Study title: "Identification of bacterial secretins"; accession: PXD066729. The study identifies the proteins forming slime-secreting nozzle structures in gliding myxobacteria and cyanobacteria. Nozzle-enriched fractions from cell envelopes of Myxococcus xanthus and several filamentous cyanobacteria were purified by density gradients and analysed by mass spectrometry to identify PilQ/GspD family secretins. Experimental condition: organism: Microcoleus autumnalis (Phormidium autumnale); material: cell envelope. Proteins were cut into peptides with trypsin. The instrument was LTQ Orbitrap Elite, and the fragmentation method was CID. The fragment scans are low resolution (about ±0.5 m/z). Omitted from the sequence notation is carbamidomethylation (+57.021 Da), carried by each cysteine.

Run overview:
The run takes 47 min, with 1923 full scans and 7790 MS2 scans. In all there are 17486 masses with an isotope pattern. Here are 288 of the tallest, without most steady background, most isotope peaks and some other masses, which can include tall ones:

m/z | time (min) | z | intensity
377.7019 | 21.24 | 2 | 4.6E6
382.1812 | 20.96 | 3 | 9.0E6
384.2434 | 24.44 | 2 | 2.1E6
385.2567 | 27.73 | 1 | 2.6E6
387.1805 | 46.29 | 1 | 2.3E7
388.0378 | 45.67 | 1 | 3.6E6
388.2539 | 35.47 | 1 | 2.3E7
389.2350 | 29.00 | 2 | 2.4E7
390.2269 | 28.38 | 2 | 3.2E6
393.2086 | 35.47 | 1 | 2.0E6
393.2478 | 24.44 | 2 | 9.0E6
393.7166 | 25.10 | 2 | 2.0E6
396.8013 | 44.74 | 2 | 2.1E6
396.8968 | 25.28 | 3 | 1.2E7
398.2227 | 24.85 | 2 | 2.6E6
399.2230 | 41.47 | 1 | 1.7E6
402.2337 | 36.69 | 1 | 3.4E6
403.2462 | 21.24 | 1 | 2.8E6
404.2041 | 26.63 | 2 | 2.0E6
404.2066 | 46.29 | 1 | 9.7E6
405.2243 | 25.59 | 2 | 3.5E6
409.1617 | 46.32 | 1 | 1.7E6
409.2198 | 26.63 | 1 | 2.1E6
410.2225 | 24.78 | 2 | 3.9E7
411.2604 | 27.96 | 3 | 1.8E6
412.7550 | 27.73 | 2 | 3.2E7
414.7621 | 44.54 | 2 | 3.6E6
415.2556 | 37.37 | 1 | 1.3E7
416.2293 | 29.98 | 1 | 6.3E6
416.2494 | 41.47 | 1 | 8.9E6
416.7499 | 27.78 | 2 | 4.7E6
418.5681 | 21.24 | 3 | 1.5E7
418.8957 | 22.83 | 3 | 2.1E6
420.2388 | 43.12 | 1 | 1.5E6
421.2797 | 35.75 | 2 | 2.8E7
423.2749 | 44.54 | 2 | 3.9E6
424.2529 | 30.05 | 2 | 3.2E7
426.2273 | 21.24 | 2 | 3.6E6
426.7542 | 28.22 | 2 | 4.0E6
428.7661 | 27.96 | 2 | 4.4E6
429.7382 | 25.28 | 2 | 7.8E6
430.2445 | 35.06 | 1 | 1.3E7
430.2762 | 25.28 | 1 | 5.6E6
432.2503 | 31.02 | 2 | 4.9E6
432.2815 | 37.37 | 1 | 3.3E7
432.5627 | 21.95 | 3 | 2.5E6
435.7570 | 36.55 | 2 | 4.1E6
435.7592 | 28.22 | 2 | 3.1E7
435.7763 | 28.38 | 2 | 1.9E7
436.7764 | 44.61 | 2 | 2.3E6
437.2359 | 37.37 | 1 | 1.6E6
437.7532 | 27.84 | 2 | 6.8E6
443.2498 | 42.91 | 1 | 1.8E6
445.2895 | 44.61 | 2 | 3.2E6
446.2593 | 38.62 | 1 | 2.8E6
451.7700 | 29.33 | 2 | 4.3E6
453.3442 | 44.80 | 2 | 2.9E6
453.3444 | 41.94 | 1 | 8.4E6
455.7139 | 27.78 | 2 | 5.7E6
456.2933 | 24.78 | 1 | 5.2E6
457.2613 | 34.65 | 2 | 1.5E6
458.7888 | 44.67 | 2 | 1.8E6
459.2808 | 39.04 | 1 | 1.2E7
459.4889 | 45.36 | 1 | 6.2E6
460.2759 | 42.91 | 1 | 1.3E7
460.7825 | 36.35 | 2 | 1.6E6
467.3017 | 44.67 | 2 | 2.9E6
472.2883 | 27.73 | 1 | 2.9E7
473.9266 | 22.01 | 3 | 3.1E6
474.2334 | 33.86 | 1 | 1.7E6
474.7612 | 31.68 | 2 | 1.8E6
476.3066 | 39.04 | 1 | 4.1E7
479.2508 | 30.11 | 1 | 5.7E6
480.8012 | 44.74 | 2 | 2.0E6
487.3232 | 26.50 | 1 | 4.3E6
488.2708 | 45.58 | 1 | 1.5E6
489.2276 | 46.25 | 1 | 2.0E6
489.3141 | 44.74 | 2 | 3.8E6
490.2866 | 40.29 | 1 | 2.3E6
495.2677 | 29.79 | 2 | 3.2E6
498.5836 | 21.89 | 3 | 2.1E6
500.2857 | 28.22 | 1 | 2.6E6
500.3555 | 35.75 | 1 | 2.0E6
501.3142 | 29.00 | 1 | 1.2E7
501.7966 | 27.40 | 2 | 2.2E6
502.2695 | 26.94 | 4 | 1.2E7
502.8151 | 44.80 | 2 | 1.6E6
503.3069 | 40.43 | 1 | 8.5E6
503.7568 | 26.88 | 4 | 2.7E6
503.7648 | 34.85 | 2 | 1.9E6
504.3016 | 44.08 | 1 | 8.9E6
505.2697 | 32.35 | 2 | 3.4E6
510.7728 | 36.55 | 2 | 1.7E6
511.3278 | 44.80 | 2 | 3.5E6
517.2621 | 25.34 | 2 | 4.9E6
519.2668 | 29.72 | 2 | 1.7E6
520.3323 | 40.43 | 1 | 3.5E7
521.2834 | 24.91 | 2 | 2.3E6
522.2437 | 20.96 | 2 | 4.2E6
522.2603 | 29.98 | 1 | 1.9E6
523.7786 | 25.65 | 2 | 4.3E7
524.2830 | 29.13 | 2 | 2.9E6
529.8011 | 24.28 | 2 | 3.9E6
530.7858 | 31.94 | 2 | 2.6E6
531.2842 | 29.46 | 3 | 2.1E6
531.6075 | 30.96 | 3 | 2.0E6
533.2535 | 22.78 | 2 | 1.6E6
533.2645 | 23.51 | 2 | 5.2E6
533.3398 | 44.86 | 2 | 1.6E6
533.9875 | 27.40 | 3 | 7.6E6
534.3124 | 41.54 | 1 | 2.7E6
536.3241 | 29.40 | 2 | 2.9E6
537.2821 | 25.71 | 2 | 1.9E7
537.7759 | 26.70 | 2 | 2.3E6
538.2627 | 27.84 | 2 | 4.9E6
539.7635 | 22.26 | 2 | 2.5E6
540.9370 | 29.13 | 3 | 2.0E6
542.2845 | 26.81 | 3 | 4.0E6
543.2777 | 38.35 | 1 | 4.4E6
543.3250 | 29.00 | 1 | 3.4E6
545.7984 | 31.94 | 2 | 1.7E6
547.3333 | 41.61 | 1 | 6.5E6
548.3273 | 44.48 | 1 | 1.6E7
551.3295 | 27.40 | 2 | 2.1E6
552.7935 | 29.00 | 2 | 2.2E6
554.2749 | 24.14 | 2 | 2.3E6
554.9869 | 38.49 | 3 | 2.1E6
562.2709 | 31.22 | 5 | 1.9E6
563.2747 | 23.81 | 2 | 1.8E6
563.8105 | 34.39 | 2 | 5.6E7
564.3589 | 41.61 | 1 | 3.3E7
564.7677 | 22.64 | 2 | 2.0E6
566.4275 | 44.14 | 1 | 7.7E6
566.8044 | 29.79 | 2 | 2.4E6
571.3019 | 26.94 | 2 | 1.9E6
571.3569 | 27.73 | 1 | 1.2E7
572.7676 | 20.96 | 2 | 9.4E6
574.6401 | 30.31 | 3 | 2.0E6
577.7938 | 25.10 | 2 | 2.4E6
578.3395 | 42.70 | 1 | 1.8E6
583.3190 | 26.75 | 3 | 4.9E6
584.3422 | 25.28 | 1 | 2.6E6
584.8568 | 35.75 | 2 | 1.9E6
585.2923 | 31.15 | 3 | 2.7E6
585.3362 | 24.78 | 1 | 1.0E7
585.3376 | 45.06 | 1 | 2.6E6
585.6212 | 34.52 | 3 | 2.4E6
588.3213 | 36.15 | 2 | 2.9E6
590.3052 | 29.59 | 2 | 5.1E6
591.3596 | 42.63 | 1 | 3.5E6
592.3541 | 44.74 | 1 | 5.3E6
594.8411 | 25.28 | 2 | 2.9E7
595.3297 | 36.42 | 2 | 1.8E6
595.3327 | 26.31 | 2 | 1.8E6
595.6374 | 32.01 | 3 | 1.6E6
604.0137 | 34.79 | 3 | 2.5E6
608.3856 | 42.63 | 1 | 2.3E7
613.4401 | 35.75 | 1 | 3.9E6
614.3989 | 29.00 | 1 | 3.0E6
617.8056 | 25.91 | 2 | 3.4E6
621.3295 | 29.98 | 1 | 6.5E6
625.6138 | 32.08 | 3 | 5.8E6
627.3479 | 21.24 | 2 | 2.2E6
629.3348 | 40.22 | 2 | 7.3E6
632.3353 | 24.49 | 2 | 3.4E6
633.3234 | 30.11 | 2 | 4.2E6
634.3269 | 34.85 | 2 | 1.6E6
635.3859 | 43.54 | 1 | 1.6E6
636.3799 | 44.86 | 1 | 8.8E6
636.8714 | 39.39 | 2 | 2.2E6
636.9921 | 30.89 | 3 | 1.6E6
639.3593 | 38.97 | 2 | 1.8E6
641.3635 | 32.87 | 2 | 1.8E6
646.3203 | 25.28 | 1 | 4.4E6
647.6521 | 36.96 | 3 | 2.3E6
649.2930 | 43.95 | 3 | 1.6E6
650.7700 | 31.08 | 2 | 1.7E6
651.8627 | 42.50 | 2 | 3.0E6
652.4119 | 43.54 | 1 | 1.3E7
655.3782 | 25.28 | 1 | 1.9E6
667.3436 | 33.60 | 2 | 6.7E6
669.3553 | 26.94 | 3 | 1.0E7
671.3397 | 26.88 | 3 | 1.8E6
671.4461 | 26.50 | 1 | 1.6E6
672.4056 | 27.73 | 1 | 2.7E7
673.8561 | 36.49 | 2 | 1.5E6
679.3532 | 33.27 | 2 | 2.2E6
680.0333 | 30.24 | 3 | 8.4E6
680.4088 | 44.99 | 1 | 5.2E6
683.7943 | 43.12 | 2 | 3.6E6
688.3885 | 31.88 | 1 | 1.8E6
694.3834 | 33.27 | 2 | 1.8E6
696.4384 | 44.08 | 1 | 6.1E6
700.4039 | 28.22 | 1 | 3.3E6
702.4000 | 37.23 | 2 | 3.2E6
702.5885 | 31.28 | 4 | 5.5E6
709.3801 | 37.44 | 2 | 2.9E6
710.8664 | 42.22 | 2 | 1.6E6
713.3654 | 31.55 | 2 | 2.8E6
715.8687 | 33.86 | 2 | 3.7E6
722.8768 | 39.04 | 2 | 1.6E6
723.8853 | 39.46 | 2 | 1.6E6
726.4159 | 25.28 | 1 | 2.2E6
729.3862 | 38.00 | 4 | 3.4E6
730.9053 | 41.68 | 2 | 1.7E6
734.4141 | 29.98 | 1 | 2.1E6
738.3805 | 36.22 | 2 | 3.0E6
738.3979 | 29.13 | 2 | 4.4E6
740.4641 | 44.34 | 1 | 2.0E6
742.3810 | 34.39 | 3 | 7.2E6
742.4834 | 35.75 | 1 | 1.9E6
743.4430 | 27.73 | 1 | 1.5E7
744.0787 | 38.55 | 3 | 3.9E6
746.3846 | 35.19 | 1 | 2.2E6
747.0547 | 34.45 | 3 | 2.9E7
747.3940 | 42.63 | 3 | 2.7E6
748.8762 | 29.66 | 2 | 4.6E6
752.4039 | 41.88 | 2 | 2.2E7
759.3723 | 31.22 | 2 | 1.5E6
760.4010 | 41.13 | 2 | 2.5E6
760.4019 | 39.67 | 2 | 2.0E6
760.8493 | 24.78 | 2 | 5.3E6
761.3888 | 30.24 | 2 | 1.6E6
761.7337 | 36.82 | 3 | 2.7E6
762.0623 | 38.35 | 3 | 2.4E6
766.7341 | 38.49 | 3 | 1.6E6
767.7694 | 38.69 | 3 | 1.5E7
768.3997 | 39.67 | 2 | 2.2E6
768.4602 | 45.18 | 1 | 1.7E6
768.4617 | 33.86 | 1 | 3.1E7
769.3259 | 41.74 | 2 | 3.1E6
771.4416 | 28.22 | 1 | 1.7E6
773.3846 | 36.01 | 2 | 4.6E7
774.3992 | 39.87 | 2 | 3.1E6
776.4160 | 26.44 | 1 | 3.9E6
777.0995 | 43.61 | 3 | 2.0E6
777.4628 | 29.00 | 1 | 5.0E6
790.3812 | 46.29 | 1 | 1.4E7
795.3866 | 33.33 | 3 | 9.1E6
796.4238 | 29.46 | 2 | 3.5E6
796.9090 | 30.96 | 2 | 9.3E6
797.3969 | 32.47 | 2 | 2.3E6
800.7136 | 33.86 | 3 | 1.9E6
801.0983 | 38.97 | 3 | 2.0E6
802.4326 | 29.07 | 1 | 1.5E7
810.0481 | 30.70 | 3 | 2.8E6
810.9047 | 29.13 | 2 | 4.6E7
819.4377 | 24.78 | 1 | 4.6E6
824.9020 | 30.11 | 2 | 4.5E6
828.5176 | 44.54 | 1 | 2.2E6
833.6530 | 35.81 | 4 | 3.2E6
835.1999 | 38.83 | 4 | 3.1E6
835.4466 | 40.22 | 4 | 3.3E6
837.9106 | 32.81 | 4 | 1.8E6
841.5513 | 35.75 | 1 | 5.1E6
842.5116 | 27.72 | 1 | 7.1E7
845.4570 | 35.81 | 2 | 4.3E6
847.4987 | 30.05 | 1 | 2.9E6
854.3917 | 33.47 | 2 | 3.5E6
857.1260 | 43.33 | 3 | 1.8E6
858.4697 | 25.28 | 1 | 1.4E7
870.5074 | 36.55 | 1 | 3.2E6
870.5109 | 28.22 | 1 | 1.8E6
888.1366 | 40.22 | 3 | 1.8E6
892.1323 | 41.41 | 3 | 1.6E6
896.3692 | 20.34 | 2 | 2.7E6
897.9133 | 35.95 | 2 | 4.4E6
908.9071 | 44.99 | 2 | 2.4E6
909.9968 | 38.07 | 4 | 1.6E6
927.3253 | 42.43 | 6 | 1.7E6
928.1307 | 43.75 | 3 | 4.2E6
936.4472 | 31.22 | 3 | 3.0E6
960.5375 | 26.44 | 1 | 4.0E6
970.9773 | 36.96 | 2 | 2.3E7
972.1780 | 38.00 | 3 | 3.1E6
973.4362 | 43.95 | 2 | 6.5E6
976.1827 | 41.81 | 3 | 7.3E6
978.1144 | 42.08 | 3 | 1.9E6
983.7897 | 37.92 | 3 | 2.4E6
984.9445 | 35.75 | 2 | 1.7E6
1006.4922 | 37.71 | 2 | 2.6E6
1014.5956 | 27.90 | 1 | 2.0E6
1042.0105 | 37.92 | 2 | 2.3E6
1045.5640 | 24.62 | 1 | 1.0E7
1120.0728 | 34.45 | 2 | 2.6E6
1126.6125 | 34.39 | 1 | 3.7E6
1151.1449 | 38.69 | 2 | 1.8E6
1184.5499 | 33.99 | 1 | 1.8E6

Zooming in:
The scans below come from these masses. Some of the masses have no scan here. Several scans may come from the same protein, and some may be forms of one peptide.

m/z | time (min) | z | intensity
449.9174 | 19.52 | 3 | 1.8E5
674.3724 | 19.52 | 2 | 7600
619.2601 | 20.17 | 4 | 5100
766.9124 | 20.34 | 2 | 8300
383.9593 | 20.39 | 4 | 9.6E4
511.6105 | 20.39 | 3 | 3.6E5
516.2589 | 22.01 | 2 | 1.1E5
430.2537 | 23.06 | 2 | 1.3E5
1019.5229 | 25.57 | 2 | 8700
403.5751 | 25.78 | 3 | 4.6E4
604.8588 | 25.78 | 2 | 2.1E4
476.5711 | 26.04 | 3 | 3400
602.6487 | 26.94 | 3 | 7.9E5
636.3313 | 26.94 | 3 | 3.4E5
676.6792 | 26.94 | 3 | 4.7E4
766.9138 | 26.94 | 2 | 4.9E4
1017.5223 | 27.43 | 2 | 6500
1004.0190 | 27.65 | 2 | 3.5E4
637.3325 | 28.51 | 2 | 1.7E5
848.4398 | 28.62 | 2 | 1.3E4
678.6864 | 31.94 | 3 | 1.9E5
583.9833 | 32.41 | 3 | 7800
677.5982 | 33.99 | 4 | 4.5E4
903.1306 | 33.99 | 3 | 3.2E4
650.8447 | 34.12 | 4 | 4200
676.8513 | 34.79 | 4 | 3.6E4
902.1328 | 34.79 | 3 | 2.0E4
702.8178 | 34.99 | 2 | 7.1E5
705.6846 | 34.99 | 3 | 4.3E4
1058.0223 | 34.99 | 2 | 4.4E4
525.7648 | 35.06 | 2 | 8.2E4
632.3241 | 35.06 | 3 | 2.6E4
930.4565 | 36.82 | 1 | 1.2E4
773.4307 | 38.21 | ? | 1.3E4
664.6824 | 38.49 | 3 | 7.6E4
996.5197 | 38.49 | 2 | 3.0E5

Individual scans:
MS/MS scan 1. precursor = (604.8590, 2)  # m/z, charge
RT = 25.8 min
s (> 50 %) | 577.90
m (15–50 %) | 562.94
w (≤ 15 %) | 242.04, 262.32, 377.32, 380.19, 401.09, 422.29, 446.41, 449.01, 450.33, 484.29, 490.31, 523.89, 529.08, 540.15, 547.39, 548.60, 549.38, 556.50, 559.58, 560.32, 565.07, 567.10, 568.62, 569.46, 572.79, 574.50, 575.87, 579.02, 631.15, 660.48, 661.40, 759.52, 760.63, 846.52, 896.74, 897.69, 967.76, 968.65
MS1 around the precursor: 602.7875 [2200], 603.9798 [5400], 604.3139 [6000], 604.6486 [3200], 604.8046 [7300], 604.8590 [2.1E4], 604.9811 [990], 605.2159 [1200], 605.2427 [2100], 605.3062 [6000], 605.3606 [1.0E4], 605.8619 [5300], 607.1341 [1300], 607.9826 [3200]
Putative IDs:
#1 LQAHVLTVATR | 99%
Peaks accounted for: 422.29 is a4, 446.41 is y4, 449.01 is y8++, 450.33 is b4, 547.39 is y5, 549.38 is b5, 660.48 is y6, 661.40 is y6 isotope, 759.52 is y7, 760.63 is y7 isotope, 896.74 is y8, 897.69 is y8 isotope, 967.76 is y9, 968.65 is y9 isotope

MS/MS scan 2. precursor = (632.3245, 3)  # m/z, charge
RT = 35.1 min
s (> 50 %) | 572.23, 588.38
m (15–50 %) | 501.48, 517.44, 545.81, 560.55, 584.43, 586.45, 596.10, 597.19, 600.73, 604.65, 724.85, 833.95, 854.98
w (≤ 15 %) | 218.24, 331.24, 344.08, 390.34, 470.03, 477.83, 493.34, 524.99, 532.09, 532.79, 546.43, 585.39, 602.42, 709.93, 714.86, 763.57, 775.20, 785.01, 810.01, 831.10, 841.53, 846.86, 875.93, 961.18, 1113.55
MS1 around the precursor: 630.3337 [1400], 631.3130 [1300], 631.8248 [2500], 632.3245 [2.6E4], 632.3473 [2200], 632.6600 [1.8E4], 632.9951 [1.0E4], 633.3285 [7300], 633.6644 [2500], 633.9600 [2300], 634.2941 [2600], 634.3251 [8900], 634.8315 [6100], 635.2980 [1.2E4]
Putative IDs: unidentified

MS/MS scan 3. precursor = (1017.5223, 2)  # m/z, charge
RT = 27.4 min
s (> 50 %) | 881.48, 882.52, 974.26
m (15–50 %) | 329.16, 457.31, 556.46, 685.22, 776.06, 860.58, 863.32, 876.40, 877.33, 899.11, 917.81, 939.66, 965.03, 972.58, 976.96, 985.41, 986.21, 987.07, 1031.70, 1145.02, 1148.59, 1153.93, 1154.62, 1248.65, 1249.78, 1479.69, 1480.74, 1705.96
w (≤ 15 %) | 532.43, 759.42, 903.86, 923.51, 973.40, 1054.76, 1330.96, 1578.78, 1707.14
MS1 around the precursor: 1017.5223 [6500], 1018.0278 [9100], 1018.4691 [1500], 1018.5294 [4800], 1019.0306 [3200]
Putative IDs:
#1 (+27.99)-VTSWGQVTEHPVEVKPGR | 35%
Peaks accounted for: 329.16 is y3, 457.31 is y4, 556.46 is y5, 685.22 is y6, 881.48 is y8, 882.52 is y8 isotope, 903.86 is y16++, 1248.65 is y11, 1249.78 is y11 isotope, 1705.96 is b15, 1707.14 is b15 isotope

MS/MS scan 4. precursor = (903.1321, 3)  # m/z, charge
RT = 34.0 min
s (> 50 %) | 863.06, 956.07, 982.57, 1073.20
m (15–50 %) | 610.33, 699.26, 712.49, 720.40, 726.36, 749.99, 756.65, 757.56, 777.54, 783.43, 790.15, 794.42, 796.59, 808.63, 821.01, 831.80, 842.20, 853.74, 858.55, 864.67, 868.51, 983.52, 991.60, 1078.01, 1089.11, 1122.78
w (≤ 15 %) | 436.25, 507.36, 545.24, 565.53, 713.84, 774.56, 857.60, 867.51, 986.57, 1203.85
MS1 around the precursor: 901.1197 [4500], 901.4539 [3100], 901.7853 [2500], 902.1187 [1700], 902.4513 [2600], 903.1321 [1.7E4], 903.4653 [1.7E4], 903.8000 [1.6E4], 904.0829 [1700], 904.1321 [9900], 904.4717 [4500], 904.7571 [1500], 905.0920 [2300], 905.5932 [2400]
Putative IDs:
#1 IVNHVYAWGSGGTVHFPQPDGTLVR | 90%
Peaks accounted for: 436.25 is a4, 545.24 is y5, 565.53 is y10++, 712.49 is b14-H2O++, 726.36 is b6, 757.56 is y7, 774.56 is b22+++, 790.15 is b15++, 863.06 is y17++, 867.51 is y8-H2O, 868.51 is y8-NH3, 956.07 is y18++, 982.57 is y9, 991.60 is y19++, 1073.20 is y20++, 1122.78 is y21++

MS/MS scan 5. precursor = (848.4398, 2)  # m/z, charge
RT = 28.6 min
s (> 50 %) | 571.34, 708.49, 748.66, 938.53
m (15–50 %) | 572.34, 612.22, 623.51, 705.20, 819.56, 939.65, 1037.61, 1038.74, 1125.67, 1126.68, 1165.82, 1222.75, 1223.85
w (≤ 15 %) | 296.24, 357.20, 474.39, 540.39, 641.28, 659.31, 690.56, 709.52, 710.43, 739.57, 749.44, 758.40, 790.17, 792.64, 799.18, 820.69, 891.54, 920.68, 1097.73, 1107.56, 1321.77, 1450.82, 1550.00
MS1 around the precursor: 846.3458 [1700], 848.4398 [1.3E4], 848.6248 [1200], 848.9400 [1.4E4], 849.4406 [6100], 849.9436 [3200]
Putative IDs:
#1 VTSWGQVTEHPVEVK | 99%
Peaks accounted for: 571.34 is y5, 572.34 is y5 isotope, 612.22 is y11++ or b11++, 641.28 is b6-H2O, 659.31 is b6, 690.56 is y6-H2O, 705.20 is y12++, 708.49 is y6, 709.52 is y6 isotope, 739.57 is y13-H2O++, 748.66 is y13++, 758.40 is b7, 790.17 is y14-H2O++, 799.18 is y14++, 819.56 is y7-H2O, 820.69 is y7-H2O isotope, 920.68 is y8-H2O, 938.53 is y8, 939.65 is y8 isotope, 1037.61 is y9, 1038.74 is y9 isotope, 1107.56 is b10-H2O, 1125.67 is b10, 1126.68 is b10 isotope, 1165.82 is y10, 1222.75 is y11, 1223.85 is y11 isotope, 1321.77 is b12, 1450.82 is b13, 1550.00 is b14

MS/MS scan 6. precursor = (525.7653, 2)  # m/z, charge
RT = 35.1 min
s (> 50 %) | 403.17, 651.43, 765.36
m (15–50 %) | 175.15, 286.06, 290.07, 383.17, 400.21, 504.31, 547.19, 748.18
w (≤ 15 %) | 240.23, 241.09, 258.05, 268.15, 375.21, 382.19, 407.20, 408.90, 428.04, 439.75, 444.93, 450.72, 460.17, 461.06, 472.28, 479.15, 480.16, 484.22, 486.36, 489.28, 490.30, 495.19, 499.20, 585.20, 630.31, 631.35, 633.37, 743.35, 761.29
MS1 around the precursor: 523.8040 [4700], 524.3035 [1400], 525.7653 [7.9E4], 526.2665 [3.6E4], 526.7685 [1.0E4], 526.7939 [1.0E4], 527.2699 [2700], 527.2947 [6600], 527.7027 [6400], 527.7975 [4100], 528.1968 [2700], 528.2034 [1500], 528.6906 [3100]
Putative IDs:
#1 DGLNFTIDR | 99%
Peaks accounted for: 175.15 is y1, 258.05 is a3, 268.15 is b3-H2O, 286.06 is b3, 290.07 is y2, 382.19 is b4-H2O, 383.17 is b4-NH3 or y6++, 400.21 is b4, 403.17 is y3, 439.75 is y7++, 486.36 is y4-H2O, 504.31 is y4, 547.19 is b5, 630.31 is b6-H2O, 631.35 is b6-NH3, 633.37 is y5-H2O, 651.43 is y5, 743.35 is b7-H2O, 761.29 is b7, 765.36 is y6

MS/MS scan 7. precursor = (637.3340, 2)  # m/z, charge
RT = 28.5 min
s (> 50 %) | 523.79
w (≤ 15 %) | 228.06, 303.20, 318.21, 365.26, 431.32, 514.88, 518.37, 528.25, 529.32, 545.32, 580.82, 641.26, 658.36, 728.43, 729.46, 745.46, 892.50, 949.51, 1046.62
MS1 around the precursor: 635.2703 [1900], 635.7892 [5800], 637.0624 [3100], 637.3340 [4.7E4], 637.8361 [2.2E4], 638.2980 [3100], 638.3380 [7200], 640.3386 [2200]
Putative IDs:
#1 LNPGYLSPEQR | 99%
Peaks accounted for: 303.20 is y2, 365.26 is b4-NH3, 514.88 is y9-H2O++, 523.79 is y9++, 528.25 is b5-NH3, 529.32 is y4, 545.32 is b5, 580.82 is y10++, 641.26 is b6-NH3, 658.36 is b6, 728.43 is b7-NH3, 729.46 is y6, 745.46 is b7, 892.50 is y7, 949.51 is y8, 1046.62 is y9

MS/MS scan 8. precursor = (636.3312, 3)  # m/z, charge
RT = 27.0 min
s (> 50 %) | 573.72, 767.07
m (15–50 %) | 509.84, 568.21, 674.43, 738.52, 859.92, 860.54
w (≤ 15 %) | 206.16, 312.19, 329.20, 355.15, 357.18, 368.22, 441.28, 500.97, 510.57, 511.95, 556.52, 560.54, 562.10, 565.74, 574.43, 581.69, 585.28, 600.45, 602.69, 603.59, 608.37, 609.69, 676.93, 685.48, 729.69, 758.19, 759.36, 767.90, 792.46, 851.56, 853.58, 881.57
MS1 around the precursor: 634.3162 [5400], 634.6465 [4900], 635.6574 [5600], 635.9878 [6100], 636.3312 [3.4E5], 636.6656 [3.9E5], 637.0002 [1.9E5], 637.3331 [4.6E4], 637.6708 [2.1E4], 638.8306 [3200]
Putative IDs:
#1 TSWGQVTEHPVEVKPGR | 99%
Peaks accounted for: 312.19 is y3-NH3, 329.20 is y3, 357.18 is b3-H2O, 441.28 is y8++, 509.84 is y9++, 556.52 is y5, 562.10 is b10++, 573.72 is y15+++, 574.43 is y10++, 602.69 is y16+++ or b11-H2O++, 674.43 is y12++, 685.48 is y6, 729.69 is y13-H2O++, 738.52 is y13++, 767.07 is y14++, 859.92 is y15++, 881.57 is y8

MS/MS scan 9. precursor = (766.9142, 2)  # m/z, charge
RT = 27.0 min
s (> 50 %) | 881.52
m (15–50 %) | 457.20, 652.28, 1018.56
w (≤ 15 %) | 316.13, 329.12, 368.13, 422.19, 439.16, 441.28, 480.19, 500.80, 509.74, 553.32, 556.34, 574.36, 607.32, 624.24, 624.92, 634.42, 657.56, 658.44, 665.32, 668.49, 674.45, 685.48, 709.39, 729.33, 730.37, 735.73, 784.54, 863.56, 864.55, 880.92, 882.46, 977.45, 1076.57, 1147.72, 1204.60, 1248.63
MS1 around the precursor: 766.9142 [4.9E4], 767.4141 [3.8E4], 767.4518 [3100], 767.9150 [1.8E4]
Against scan 8, the neutral mass is about 374.16 Da lighter. The two peak together, so the shorter may have broken off the longer in the ion source. Recurring here: that scan's y3, y5, y6, y8, y8++, y9++, y10++ and y12++.
Putative IDs:
#1 GQVTEHPVEVKPGR | 99%
Peaks accounted for: 329.12 is y3, 368.13 is b4-H2O, 441.28 is y8++, 457.20 is y4, 500.80 is y9-H2O++, 509.74 is y9++, 556.34 is y5, 574.36 is y10++, 624.24 is a6, 624.92 is y11++, 634.42 is b6-H2O, 652.28 is b6, 665.32 is y12-H2O++, 674.45 is y12++, 685.48 is y6, 729.33 is y13-H2O++, 784.54 is y7, 863.56 is y8-H2O, 881.52 is y8, 882.46 is y8 isotope, 977.45 is b9, 1018.56 is y9, 1076.57 is b10, 1147.72 is y10, 1204.60 is b11, 1248.63 is y11

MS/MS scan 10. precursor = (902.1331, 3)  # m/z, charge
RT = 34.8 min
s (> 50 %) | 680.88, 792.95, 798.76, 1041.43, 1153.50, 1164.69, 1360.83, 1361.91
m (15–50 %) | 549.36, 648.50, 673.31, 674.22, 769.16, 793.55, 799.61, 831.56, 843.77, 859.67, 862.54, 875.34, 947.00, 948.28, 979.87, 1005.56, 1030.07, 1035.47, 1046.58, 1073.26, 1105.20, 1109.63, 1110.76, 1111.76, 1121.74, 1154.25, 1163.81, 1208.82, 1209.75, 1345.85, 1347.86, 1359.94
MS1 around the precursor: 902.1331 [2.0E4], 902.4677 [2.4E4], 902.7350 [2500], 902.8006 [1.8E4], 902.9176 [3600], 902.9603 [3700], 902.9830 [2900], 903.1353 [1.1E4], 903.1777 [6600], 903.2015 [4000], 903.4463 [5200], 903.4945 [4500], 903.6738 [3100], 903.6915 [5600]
Putative IDs:
#1 ITDAPHLVM(+15.99)DVHPVGTEEVVFLNR | 90%
Peaks accounted for: 549.36 is y4, 648.50 is y5, 673.31 is b12++, 769.16 is y20+++, 798.76 is y14++, 859.67 is y7-NH3, 979.87 is b18++, 1005.56 is y8, 1035.47 is y18++, 1109.63 is b10, 1163.81 is y10, 1208.82 is b22++ or b11, 1345.85 is b12, 1359.94 is y12

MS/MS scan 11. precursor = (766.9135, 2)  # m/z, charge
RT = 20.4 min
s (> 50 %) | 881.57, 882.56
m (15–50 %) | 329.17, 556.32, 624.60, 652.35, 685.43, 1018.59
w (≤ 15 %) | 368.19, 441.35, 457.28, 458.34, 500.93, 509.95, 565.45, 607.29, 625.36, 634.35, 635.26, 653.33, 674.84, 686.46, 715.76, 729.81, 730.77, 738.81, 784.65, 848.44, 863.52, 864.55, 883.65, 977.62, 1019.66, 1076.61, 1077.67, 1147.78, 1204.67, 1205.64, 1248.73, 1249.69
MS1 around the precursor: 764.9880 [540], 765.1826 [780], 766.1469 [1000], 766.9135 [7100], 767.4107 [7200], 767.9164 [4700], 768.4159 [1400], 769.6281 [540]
The same precursor as scan 9, but 7 min earlier. The peaks in common include scan 9's y8, y8++, y9, y9++, y10, y11, y11++ and y12++.
Putative IDs:
#1 GQVTEHPVEVKPGR | 99%
Peaks accounted for: 329.17 is y3, 368.19 is b4-H2O, 441.35 is y8++, 457.28 is y4, 500.93 is y9-H2O++, 509.95 is y9++, 556.32 is y5, 565.45 is y10-H2O++, 624.60 is y11++, 634.35 is b6-H2O, 635.26 is b6-NH3, 652.35 is b6, 653.33 is b6 isotope, 674.84 is y12++, 685.43 is y6, 686.46 is y6 isotope, 784.65 is y7, 848.44 is b8, 863.52 is y8-H2O, 881.57 is y8, 882.56 is y8 isotope, 977.62 is b9, 1018.59 is y9, 1019.66 is y9 isotope, 1076.61 is b10, 1077.67 is b10 isotope, 1147.78 is y10, 1204.67 is b11, 1248.73 is y11, 1249.69 is y11 isotope

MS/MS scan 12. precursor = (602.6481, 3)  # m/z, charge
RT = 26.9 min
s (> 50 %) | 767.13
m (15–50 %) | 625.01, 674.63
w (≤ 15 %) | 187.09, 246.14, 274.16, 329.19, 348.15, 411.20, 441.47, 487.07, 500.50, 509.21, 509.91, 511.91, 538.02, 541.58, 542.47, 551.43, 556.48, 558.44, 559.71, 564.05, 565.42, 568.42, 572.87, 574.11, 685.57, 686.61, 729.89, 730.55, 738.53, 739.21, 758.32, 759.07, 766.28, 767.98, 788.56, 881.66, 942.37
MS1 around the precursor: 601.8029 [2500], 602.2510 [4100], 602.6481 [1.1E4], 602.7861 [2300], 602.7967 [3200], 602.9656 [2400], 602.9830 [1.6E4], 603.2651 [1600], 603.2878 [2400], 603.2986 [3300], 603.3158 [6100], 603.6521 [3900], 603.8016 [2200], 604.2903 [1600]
Against scan 8, the neutral mass is about 101.05 Da lighter. The two peak together, so the shorter may have broken off the longer in the ion source. The peaks in common include that scan's y3, y5, y8, y8++, y9++, y12++, y13++ and y14++.
Putative IDs:
#1 SWGQVTEHPVEVKPGR | 99%
Peaks accounted for: 246.14 is a2, 274.16 is b2, 329.19 is y3, 441.47 is y8++, 509.91 is y9++, 556.48 is y5, 565.42 is y10-H2O++, 625.01 is y11++, 674.63 is y12++, 738.53 is y13++, 767.13 is y14++, 881.66 is y8

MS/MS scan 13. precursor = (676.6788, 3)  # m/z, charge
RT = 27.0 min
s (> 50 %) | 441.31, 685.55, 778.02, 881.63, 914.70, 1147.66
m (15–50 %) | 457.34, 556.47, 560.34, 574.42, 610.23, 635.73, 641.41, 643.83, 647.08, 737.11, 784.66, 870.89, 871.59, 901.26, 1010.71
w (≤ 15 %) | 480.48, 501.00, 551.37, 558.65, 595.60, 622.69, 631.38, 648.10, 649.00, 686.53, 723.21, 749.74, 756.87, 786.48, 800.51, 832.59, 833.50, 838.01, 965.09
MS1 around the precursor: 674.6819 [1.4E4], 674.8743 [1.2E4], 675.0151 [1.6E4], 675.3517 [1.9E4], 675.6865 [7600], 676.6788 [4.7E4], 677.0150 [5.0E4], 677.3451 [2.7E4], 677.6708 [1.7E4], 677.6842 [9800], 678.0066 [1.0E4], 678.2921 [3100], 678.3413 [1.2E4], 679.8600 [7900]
Against scan 8, this peptide measures about 121.04 Da heavier. The two peak together, so the shorter may have broken off the longer in the ion source. Shared peaks include scan 8's y5, y6, y8 and y8++.
Putative IDs:
#1 VTSWGQVTEHPVEVKPGR and a sodium ion in place of a proton (+21.982 Da), position not fixed by the fragments | 90%
Peaks accounted for: 441.31 is y8++, 457.34 is y4, 501.00 is y9-H2O++, 556.47 is y5, 574.42 is b10++, 610.23 is y16+++, 635.73 is y11++, 641.41 is b6-H2O, 643.83 is y17+++, 685.55 is y6, 686.53 is y6 isotope, 737.11 is b13++, 749.74 is y13++, 778.02 is y14++, 784.66 is y7, 786.48 is b14++, 881.63 is y8, 914.70 is y16++, 965.09 is y17++, 1010.71 is b9, 1147.66 is b10

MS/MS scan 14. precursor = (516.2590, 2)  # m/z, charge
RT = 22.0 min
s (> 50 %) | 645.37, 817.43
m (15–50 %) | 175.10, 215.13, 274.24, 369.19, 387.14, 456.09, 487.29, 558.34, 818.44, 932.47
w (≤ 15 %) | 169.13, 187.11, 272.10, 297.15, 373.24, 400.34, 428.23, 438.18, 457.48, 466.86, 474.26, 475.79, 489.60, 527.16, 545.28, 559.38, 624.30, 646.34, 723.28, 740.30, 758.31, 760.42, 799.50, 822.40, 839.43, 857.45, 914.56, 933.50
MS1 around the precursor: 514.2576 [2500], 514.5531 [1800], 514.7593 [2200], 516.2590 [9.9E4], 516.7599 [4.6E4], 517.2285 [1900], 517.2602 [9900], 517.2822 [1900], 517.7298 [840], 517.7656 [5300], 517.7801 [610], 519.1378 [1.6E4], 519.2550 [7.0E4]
Putative IDs:
#1 VDGDSANVVR | 99%
Peaks accounted for: 175.10 is y1, 187.11 is a2, 215.13 is b2, 272.10 is b3, 274.24 is y2, 369.19 is b4-H2O, 373.24 is y3, 387.14 is b4, 400.34 is y8-H2O++, 456.09 is b5-H2O, 466.86 is y9++, 474.26 is b5, 487.29 is y4, 527.16 is b6-H2O, 545.28 is b6, 558.34 is y5, 559.38 is y5 isotope, 645.37 is y6, 646.34 is y6 isotope, 740.30 is b8-H2O, 758.31 is b8, 760.42 is y7, 799.50 is y8-H2O, 817.43 is y8, 818.44 is y8 isotope, 839.43 is b9-H2O, 857.45 is b9, 914.56 is y9-H2O, 932.47 is y9, 933.50 is y9 isotope

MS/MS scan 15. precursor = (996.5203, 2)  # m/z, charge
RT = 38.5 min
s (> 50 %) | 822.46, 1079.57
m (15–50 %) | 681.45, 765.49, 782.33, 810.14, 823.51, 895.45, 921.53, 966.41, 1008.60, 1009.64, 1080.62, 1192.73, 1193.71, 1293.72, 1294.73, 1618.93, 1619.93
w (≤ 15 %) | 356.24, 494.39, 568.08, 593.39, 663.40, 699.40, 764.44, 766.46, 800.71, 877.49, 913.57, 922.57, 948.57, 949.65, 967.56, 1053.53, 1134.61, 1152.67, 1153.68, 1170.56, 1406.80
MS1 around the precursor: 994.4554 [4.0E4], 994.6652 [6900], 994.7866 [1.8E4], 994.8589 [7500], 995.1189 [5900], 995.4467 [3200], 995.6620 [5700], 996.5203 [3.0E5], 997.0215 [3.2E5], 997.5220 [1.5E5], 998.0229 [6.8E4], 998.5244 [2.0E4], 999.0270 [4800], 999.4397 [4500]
Putative IDs:
#1 AGGTSPDLTLASVGGDVALYK | 99%
Peaks accounted for: 356.24 is b5-H2O, 494.39 is y4, 593.39 is y5, 681.45 is b8-H2O, 699.40 is b8, 765.49 is y7, 766.46 is y7 isotope, 782.33 is b9-H2O, 810.14 is y16++, 822.46 is y8, 823.51 is y8 isotope, 895.45 is b10-H2O, 913.57 is b10, 921.53 is y9, 922.57 is y9 isotope, 966.41 is b11-H2O, 967.56 is b11-H2O isotope, 1008.60 is y10, 1009.64 is y10 isotope, 1053.53 is b12-H2O, 1079.57 is y11, 1080.62 is y11 isotope, 1152.67 is b13-H2O, 1153.68 is b13-H2O isotope, 1170.56 is b13, 1192.73 is y12, 1193.71 is y12 isotope, 1293.72 is y13, 1294.73 is y13 isotope, 1406.80 is y14, 1618.93 is y16, 1619.93 is y16 isotope

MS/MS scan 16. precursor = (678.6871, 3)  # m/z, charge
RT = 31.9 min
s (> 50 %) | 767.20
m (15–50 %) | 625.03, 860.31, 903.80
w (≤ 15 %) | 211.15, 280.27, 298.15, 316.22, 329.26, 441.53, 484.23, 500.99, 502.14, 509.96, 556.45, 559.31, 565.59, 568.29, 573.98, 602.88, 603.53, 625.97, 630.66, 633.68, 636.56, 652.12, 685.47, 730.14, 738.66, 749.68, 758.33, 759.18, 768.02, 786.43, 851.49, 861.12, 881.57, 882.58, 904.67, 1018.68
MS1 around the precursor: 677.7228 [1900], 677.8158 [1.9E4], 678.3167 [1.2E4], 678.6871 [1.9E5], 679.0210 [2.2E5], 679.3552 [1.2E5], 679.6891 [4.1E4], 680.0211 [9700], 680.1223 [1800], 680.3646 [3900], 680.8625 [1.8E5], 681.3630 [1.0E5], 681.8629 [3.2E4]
Against scan 13, the neutral mass is about 6.02 Da heavier. Shared peaks include scan 13's y5, y6, y8 and y8++.
Putative IDs:
#1 (+27.99)-VTSWGQVTEHPVEVKPGR | 90%
Peaks accounted for: 298.15 is b3-H2O, 316.22 is b3, 329.26 is y3, 441.53 is y8++, 484.23 is b4-H2O, 509.96 is y9++, 556.45 is y5, 559.31 is b5, 573.98 is y15+++, 602.88 is y16+++, 625.03 is y11++, 636.56 is y17+++, 685.47 is y6, 738.66 is y13++, 767.20 is y14++, 786.43 is b7, 860.31 is y15++, 881.57 is y8, 882.58 is y8 isotope, 903.80 is y16++, 1018.68 is y9

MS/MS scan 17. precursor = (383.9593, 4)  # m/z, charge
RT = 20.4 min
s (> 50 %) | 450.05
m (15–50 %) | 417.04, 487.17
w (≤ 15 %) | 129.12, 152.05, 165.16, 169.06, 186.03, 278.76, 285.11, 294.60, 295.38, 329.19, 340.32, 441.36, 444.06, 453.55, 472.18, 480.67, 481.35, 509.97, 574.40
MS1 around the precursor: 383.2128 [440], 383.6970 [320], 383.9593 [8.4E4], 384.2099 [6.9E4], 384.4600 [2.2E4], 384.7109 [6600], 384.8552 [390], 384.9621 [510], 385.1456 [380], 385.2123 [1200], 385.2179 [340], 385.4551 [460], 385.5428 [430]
Same neutral mass as scan 11, in a different charge state and at about the same time. Shared peaks include that scan's y3, y8++ and y9++.
Putative IDs:
#1 GQVTEHPVEVKPGR | 99%
Peaks accounted for: 169.06 is b2-NH3, 186.03 is b2, 278.76 is y5++, 285.11 is b3, 294.60 is y8+++, 329.19 is y3, 340.32 is y9+++, 417.04 is y11+++, 441.36 is y8++, 450.05 is y12+++, 487.17 is a5 or y13-NH3+++, 509.97 is y9++

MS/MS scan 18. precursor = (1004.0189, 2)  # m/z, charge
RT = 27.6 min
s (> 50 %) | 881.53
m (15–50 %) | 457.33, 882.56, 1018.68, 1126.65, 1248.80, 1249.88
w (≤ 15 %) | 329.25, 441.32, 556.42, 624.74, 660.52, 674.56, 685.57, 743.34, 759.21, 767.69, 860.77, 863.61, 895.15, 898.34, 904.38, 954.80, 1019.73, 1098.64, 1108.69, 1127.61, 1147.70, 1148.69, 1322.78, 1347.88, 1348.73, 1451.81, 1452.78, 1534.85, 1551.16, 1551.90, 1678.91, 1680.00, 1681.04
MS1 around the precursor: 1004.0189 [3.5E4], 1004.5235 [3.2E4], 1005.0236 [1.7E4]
Against scan 13, this peptide measures about 20.99 Da lighter. The peaks in common include scan 13's y4, y5, y6 and y8. Moved by the same mass, divided by the ion's charge: scan 13's b10 to 1126.65, y16++ to 904.38, y17++ to 954.80.
Putative IDs:
#1 VTSWGQ(+0.98)VTEHPVEVKPGR | 95%
Peaks accounted for: 329.25 is y3, 457.33 is y4, 556.42 is y5, 660.52 is b6, 674.56 is y12++, 685.57 is y6, 860.77 is y15++, 863.61 is y8-H2O, 881.53 is y8, 882.56 is y8 isotope, 895.15 is y16-H2O++, 904.38 is y16++, 954.80 is y17++, 1018.68 is y9, 1019.73 is y9 isotope, 1098.64 is a10, 1108.69 is b10-H2O, 1126.65 is b10, 1127.61 is b10 isotope, 1147.70 is y10, 1148.69 is y10 isotope, 1248.80 is y11, 1249.88 is y11 isotope, 1322.78 is b12, 1347.88 is y12, 1348.73 is y12 isotope, 1451.81 is b13, 1452.78 is b13 isotope, 1678.91 is b15, 1680.00 is b15 isotope

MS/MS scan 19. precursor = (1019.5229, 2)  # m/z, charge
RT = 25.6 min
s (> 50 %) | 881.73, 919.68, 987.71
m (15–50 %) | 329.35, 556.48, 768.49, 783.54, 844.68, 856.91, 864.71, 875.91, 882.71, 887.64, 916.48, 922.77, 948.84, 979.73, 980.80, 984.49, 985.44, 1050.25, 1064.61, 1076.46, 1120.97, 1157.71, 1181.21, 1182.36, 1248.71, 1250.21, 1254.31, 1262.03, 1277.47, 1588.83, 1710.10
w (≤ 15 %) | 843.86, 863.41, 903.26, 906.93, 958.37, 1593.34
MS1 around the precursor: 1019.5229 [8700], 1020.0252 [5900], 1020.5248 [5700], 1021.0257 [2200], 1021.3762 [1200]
Putative IDs:
#1 VTSW(+31.99)GQVTEHPVEVKPGR | 35%
Peaks accounted for: 329.35 is y3, 556.48 is y5, 863.41 is a8 or y8-H2O, 864.71 is y8-NH3, 875.91 is y15++, 881.73 is y8, 882.71 is y8 isotope, 919.68 is y16++, 1157.71 is b10, 1248.71 is y11, 1710.10 is b15

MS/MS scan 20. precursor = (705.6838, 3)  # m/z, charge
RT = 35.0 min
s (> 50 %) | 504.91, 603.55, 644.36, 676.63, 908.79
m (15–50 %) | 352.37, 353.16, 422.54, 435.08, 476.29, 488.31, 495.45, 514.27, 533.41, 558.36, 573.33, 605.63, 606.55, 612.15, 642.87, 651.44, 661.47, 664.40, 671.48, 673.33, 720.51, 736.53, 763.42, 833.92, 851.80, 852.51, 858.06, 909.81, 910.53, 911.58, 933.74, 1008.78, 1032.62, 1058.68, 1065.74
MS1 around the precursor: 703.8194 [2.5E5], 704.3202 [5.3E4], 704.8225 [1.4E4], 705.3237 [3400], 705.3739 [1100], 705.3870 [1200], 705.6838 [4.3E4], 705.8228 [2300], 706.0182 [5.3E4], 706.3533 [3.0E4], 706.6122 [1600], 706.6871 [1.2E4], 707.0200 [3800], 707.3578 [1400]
Putative IDs:
#1 ALTDFGASTSVGPPAVAPDGER | 90%
Peaks accounted for: 476.29 is y4, 504.91 is y10++, 533.41 is y11++, 573.33 is y5, 605.63 is b6, 644.36 is y6, 651.44 is b14++, 676.63 is b7 or y14++, 720.51 is y15++, 736.53 is b16++, 763.42 is b8, 858.06 is y18++, 911.58 is y9, 1008.78 is y10, 1032.62 is b11-H2O, 1065.74 is y11

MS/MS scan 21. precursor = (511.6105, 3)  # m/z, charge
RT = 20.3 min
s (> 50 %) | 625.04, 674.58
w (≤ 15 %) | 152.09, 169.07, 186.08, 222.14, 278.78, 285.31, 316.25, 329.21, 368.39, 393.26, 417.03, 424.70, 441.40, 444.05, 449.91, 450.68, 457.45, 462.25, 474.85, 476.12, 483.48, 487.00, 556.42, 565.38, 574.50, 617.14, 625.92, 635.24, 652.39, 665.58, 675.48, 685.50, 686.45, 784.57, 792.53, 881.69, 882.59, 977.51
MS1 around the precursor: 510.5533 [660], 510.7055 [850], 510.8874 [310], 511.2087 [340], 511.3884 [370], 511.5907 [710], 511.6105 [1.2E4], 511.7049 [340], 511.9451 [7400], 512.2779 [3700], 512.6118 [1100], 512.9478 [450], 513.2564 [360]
Same neutral mass as scan 17, at another charge and at about the same time. Recurring here: that scan's b2, b3, y3, y5++, y8++ and y12+++.
Putative IDs:
#1 GQVTEHPVEVKPGR | 99%
Peaks accounted for: 169.07 is b2-NH3, 186.08 is b2, 278.78 is y5++, 285.31 is b3, 329.21 is y3, 441.40 is y8++, 449.91 is y12+++, 457.45 is y4, 556.42 is y5, 565.38 is y10-H2O++, 574.50 is y10++, 625.04 is y11++, 652.39 is b6, 665.58 is y12-H2O++, 674.58 is y12++, 685.50 is y6, 686.45 is y6 isotope, 784.57 is y7, 881.69 is y8, 977.51 is b9

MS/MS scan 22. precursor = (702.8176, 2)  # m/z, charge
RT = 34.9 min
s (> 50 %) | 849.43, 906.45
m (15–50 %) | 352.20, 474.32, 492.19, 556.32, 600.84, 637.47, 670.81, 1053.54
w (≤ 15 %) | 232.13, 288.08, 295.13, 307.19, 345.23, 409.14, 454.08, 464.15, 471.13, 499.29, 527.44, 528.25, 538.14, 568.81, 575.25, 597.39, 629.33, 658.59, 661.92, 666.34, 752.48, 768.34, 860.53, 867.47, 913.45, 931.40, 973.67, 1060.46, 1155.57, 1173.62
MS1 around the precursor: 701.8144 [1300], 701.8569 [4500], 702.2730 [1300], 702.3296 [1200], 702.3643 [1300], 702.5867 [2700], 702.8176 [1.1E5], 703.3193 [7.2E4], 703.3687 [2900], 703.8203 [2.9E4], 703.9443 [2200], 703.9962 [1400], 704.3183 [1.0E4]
Putative IDs:
#1 FGM(+15.99)FGPDYELGR | 99%
Peaks accounted for: 232.13 is y2, 345.23 is y3, 352.20 is b3, 471.13 is a4, 474.32 is y4, 499.29 is b4, 527.44 is y9++, 528.25 is a5, 538.14 is b5-H2O, 556.32 is b5, 600.84 is y10++, 629.33 is y11++, 637.47 is y5, 752.48 is y6, 768.34 is b7, 849.43 is y7, 906.45 is y8, 913.45 is b8-H2O, 931.40 is b8, 1053.54 is y9, 1060.46 is b9, 1155.57 is b10-H2O, 1173.62 is b10

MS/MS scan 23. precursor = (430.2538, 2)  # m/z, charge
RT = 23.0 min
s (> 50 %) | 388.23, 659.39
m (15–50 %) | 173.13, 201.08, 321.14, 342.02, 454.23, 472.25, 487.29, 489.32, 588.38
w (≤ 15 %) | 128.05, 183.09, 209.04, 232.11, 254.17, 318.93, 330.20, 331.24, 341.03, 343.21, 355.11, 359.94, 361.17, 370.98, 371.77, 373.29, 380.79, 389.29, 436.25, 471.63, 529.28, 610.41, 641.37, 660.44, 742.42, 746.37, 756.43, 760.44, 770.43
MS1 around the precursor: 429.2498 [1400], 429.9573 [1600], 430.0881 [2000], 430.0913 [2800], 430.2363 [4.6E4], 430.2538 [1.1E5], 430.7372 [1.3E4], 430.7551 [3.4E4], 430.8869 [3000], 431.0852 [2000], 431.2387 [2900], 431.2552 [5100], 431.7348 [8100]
Putative IDs:
#1 VTATVGVGR | 99%
Peaks accounted for: 173.13 is a2, 183.09 is b2-H2O, 201.08 is b2, 232.11 is y2, 254.17 is b3-H2O, 321.14 is y7-H2O++, 330.20 is y7++, 331.24 is y3, 355.11 is b4-H2O, 371.77 is y8-H2O++, 373.29 is b4, 380.79 is y8++, 388.23 is y4, 389.29 is y4 isotope, 454.23 is b5-H2O, 472.25 is b5, 487.29 is y5, 529.28 is b6, 588.38 is y6, 610.41 is b7-H2O, 641.37 is y7-H2O, 659.39 is y7, 660.44 is y7 isotope, 742.42 is y8-H2O, 760.44 is y8

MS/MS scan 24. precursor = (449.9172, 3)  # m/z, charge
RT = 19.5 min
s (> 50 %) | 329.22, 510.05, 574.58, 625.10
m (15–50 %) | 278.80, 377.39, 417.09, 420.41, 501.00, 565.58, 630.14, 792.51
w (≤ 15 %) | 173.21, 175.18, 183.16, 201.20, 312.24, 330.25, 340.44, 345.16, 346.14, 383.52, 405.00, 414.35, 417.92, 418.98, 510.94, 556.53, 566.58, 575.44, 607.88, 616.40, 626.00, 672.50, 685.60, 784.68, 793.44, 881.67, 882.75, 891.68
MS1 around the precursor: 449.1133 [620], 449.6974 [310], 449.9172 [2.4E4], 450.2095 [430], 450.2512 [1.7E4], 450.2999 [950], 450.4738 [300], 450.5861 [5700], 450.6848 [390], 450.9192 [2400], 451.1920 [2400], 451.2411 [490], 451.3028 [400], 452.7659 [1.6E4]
Relative to scan 17, the neutral mass is about 185.08 Da lighter. Shared peaks include that scan's y3, y5++, y9++, y9+++ and y11+++.
Putative IDs:
#1 VTEHPVEVKPGR | 99%
Peaks accounted for: 173.21 is a2, 175.18 is y1, 183.16 is b2-H2O, 201.20 is b2, 278.80 is y5++, 329.22 is y3, 340.44 is y9+++, 383.52 is y10+++, 417.09 is y11+++, 501.00 is y9-H2O++, 510.05 is y9++, 556.53 is y5, 565.58 is y10-H2O++, 574.58 is y10++, 625.10 is y11++, 685.60 is y6, 784.68 is y7, 792.51 is b7, 793.44 is b7 isotope, 881.67 is y8, 891.68 is b8

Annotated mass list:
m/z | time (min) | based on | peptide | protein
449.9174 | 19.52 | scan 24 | VTEHPVEVKPGR | Lipoprotein (Q1D0K2)
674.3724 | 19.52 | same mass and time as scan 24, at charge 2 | VTEHPVEVKPGR | Lipoprotein (Q1D0K2)
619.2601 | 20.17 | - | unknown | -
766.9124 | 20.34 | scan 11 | GQVTEHPVEVKPGR | Lipoprotein (Q1D0K2)
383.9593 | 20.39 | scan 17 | GQVTEHPVEVKPGR | Lipoprotein (Q1D0K2)
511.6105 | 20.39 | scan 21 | GQVTEHPVEVKPGR | Lipoprotein (Q1D0K2)
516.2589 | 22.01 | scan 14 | VDGDSANVVR | Uncharacterized protein (Q1D4R7)
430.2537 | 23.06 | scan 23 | VTATVGVGR | Uncharacterized protein (Q1D4R7)
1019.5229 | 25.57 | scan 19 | VTSW(+31.99)GQVTEHPVEVKPGR (only a guess) | Lipoprotein (Q1D0K2), if the peptide is right
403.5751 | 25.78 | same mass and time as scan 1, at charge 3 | LQAHVLTVATR | Uncharacterized protein (Q1D4R7)
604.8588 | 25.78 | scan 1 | LQAHVLTVATR | Uncharacterized protein (Q1D4R7)
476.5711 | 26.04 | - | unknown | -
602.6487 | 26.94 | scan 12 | SWGQVTEHPVEVKPGR | Lipoprotein (Q1D0K2)
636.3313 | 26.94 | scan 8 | TSWGQVTEHPVEVKPGR | Lipoprotein (Q1D0K2)
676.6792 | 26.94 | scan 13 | VTSWGQVTEHPVEVKPGR with a sodium ion in place of a proton (+21.982 Da) (unlocalised) | Lipoprotein (Q1D0K2)
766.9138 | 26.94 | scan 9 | GQVTEHPVEVKPGR | Lipoprotein (Q1D0K2)
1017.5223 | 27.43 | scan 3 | (+27.99)-VTSWGQVTEHPVEVKPGR (only a guess) | Lipoprotein (Q1D0K2), if the peptide is right
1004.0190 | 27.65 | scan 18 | VTSWGQ(+0.98)VTEHPVEVKPGR | Lipoprotein (Q1D0K2)
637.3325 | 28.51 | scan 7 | LNPGYLSPEQR | Uncharacterized protein (Q1D4R7)
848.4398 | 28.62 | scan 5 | VTSWGQVTEHPVEVK | Lipoprotein (Q1D0K2)
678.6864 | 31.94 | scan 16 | (+27.99)-VTSWGQVTEHPVEVKPGR | Lipoprotein (Q1D0K2)
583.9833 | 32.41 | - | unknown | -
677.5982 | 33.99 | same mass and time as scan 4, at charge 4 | IVNHVYAWGSGGTVHFPQPDGTLVR | Uncharacterized protein (Q1CXK5)
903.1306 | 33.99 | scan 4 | IVNHVYAWGSGGTVHFPQPDGTLVR | Uncharacterized protein (Q1CXK5)
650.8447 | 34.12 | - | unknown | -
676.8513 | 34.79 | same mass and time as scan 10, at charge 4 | ITDAPHLVM(+15.99)DVHPVGTEEVVFLNR | Uncharacterized protein (Q1D4R7)
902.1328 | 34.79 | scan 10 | ITDAPHLVM(+15.99)DVHPVGTEEVVFLNR | Uncharacterized protein (Q1D4R7)
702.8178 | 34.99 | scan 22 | FGM(+15.99)FGPDYELGR | Uncharacterized protein (Q1CXK5)
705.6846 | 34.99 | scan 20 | ALTDFGASTSVGPPAVAPDGER | Uncharacterized protein (Q1D4R7)
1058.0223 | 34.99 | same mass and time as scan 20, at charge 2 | ALTDFGASTSVGPPAVAPDGER | Uncharacterized protein (Q1D4R7)
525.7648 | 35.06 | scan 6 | DGLNFTIDR | Uncharacterized protein (Q1D4R7)
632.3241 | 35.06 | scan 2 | unknown | -
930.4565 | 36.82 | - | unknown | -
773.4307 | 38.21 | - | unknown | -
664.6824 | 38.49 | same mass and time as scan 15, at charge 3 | AGGTSPDLTLASVGGDVALYK | Uncharacterized protein (Q1CXK5)
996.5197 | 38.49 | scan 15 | AGGTSPDLTLASVGGDVALYK | Uncharacterized protein (Q1CXK5)

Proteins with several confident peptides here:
- Scans 1, 6, 7, 10, 14, 20 and 23: 7 peptides of Uncharacterized protein (MXAN_4181, Q1D4R7, Myxococcus xanthus). These scans cover residues 225-235, 337-345, 448-457, 467-488, 541-551 and 556-588 of its 1138 residues.
- Scans 4, 15 and 22: 3 peptides of Uncharacterized protein (MXAN_6751, Q1CXK5, Myxococcus xanthus). These scans cover residues 250-270, 327-338 and 432-456 of its 470 residues.
- Scans 5, 8, 9, 11, 12, 13, 16, 17, 18, 21 and 24: 6 peptides of Lipoprotein (MXAN_5683, Q1D0K2, Myxococcus xanthus). These scans cover residues 392-409 of its 418 residues. Scans 3 and 19 may belong here too.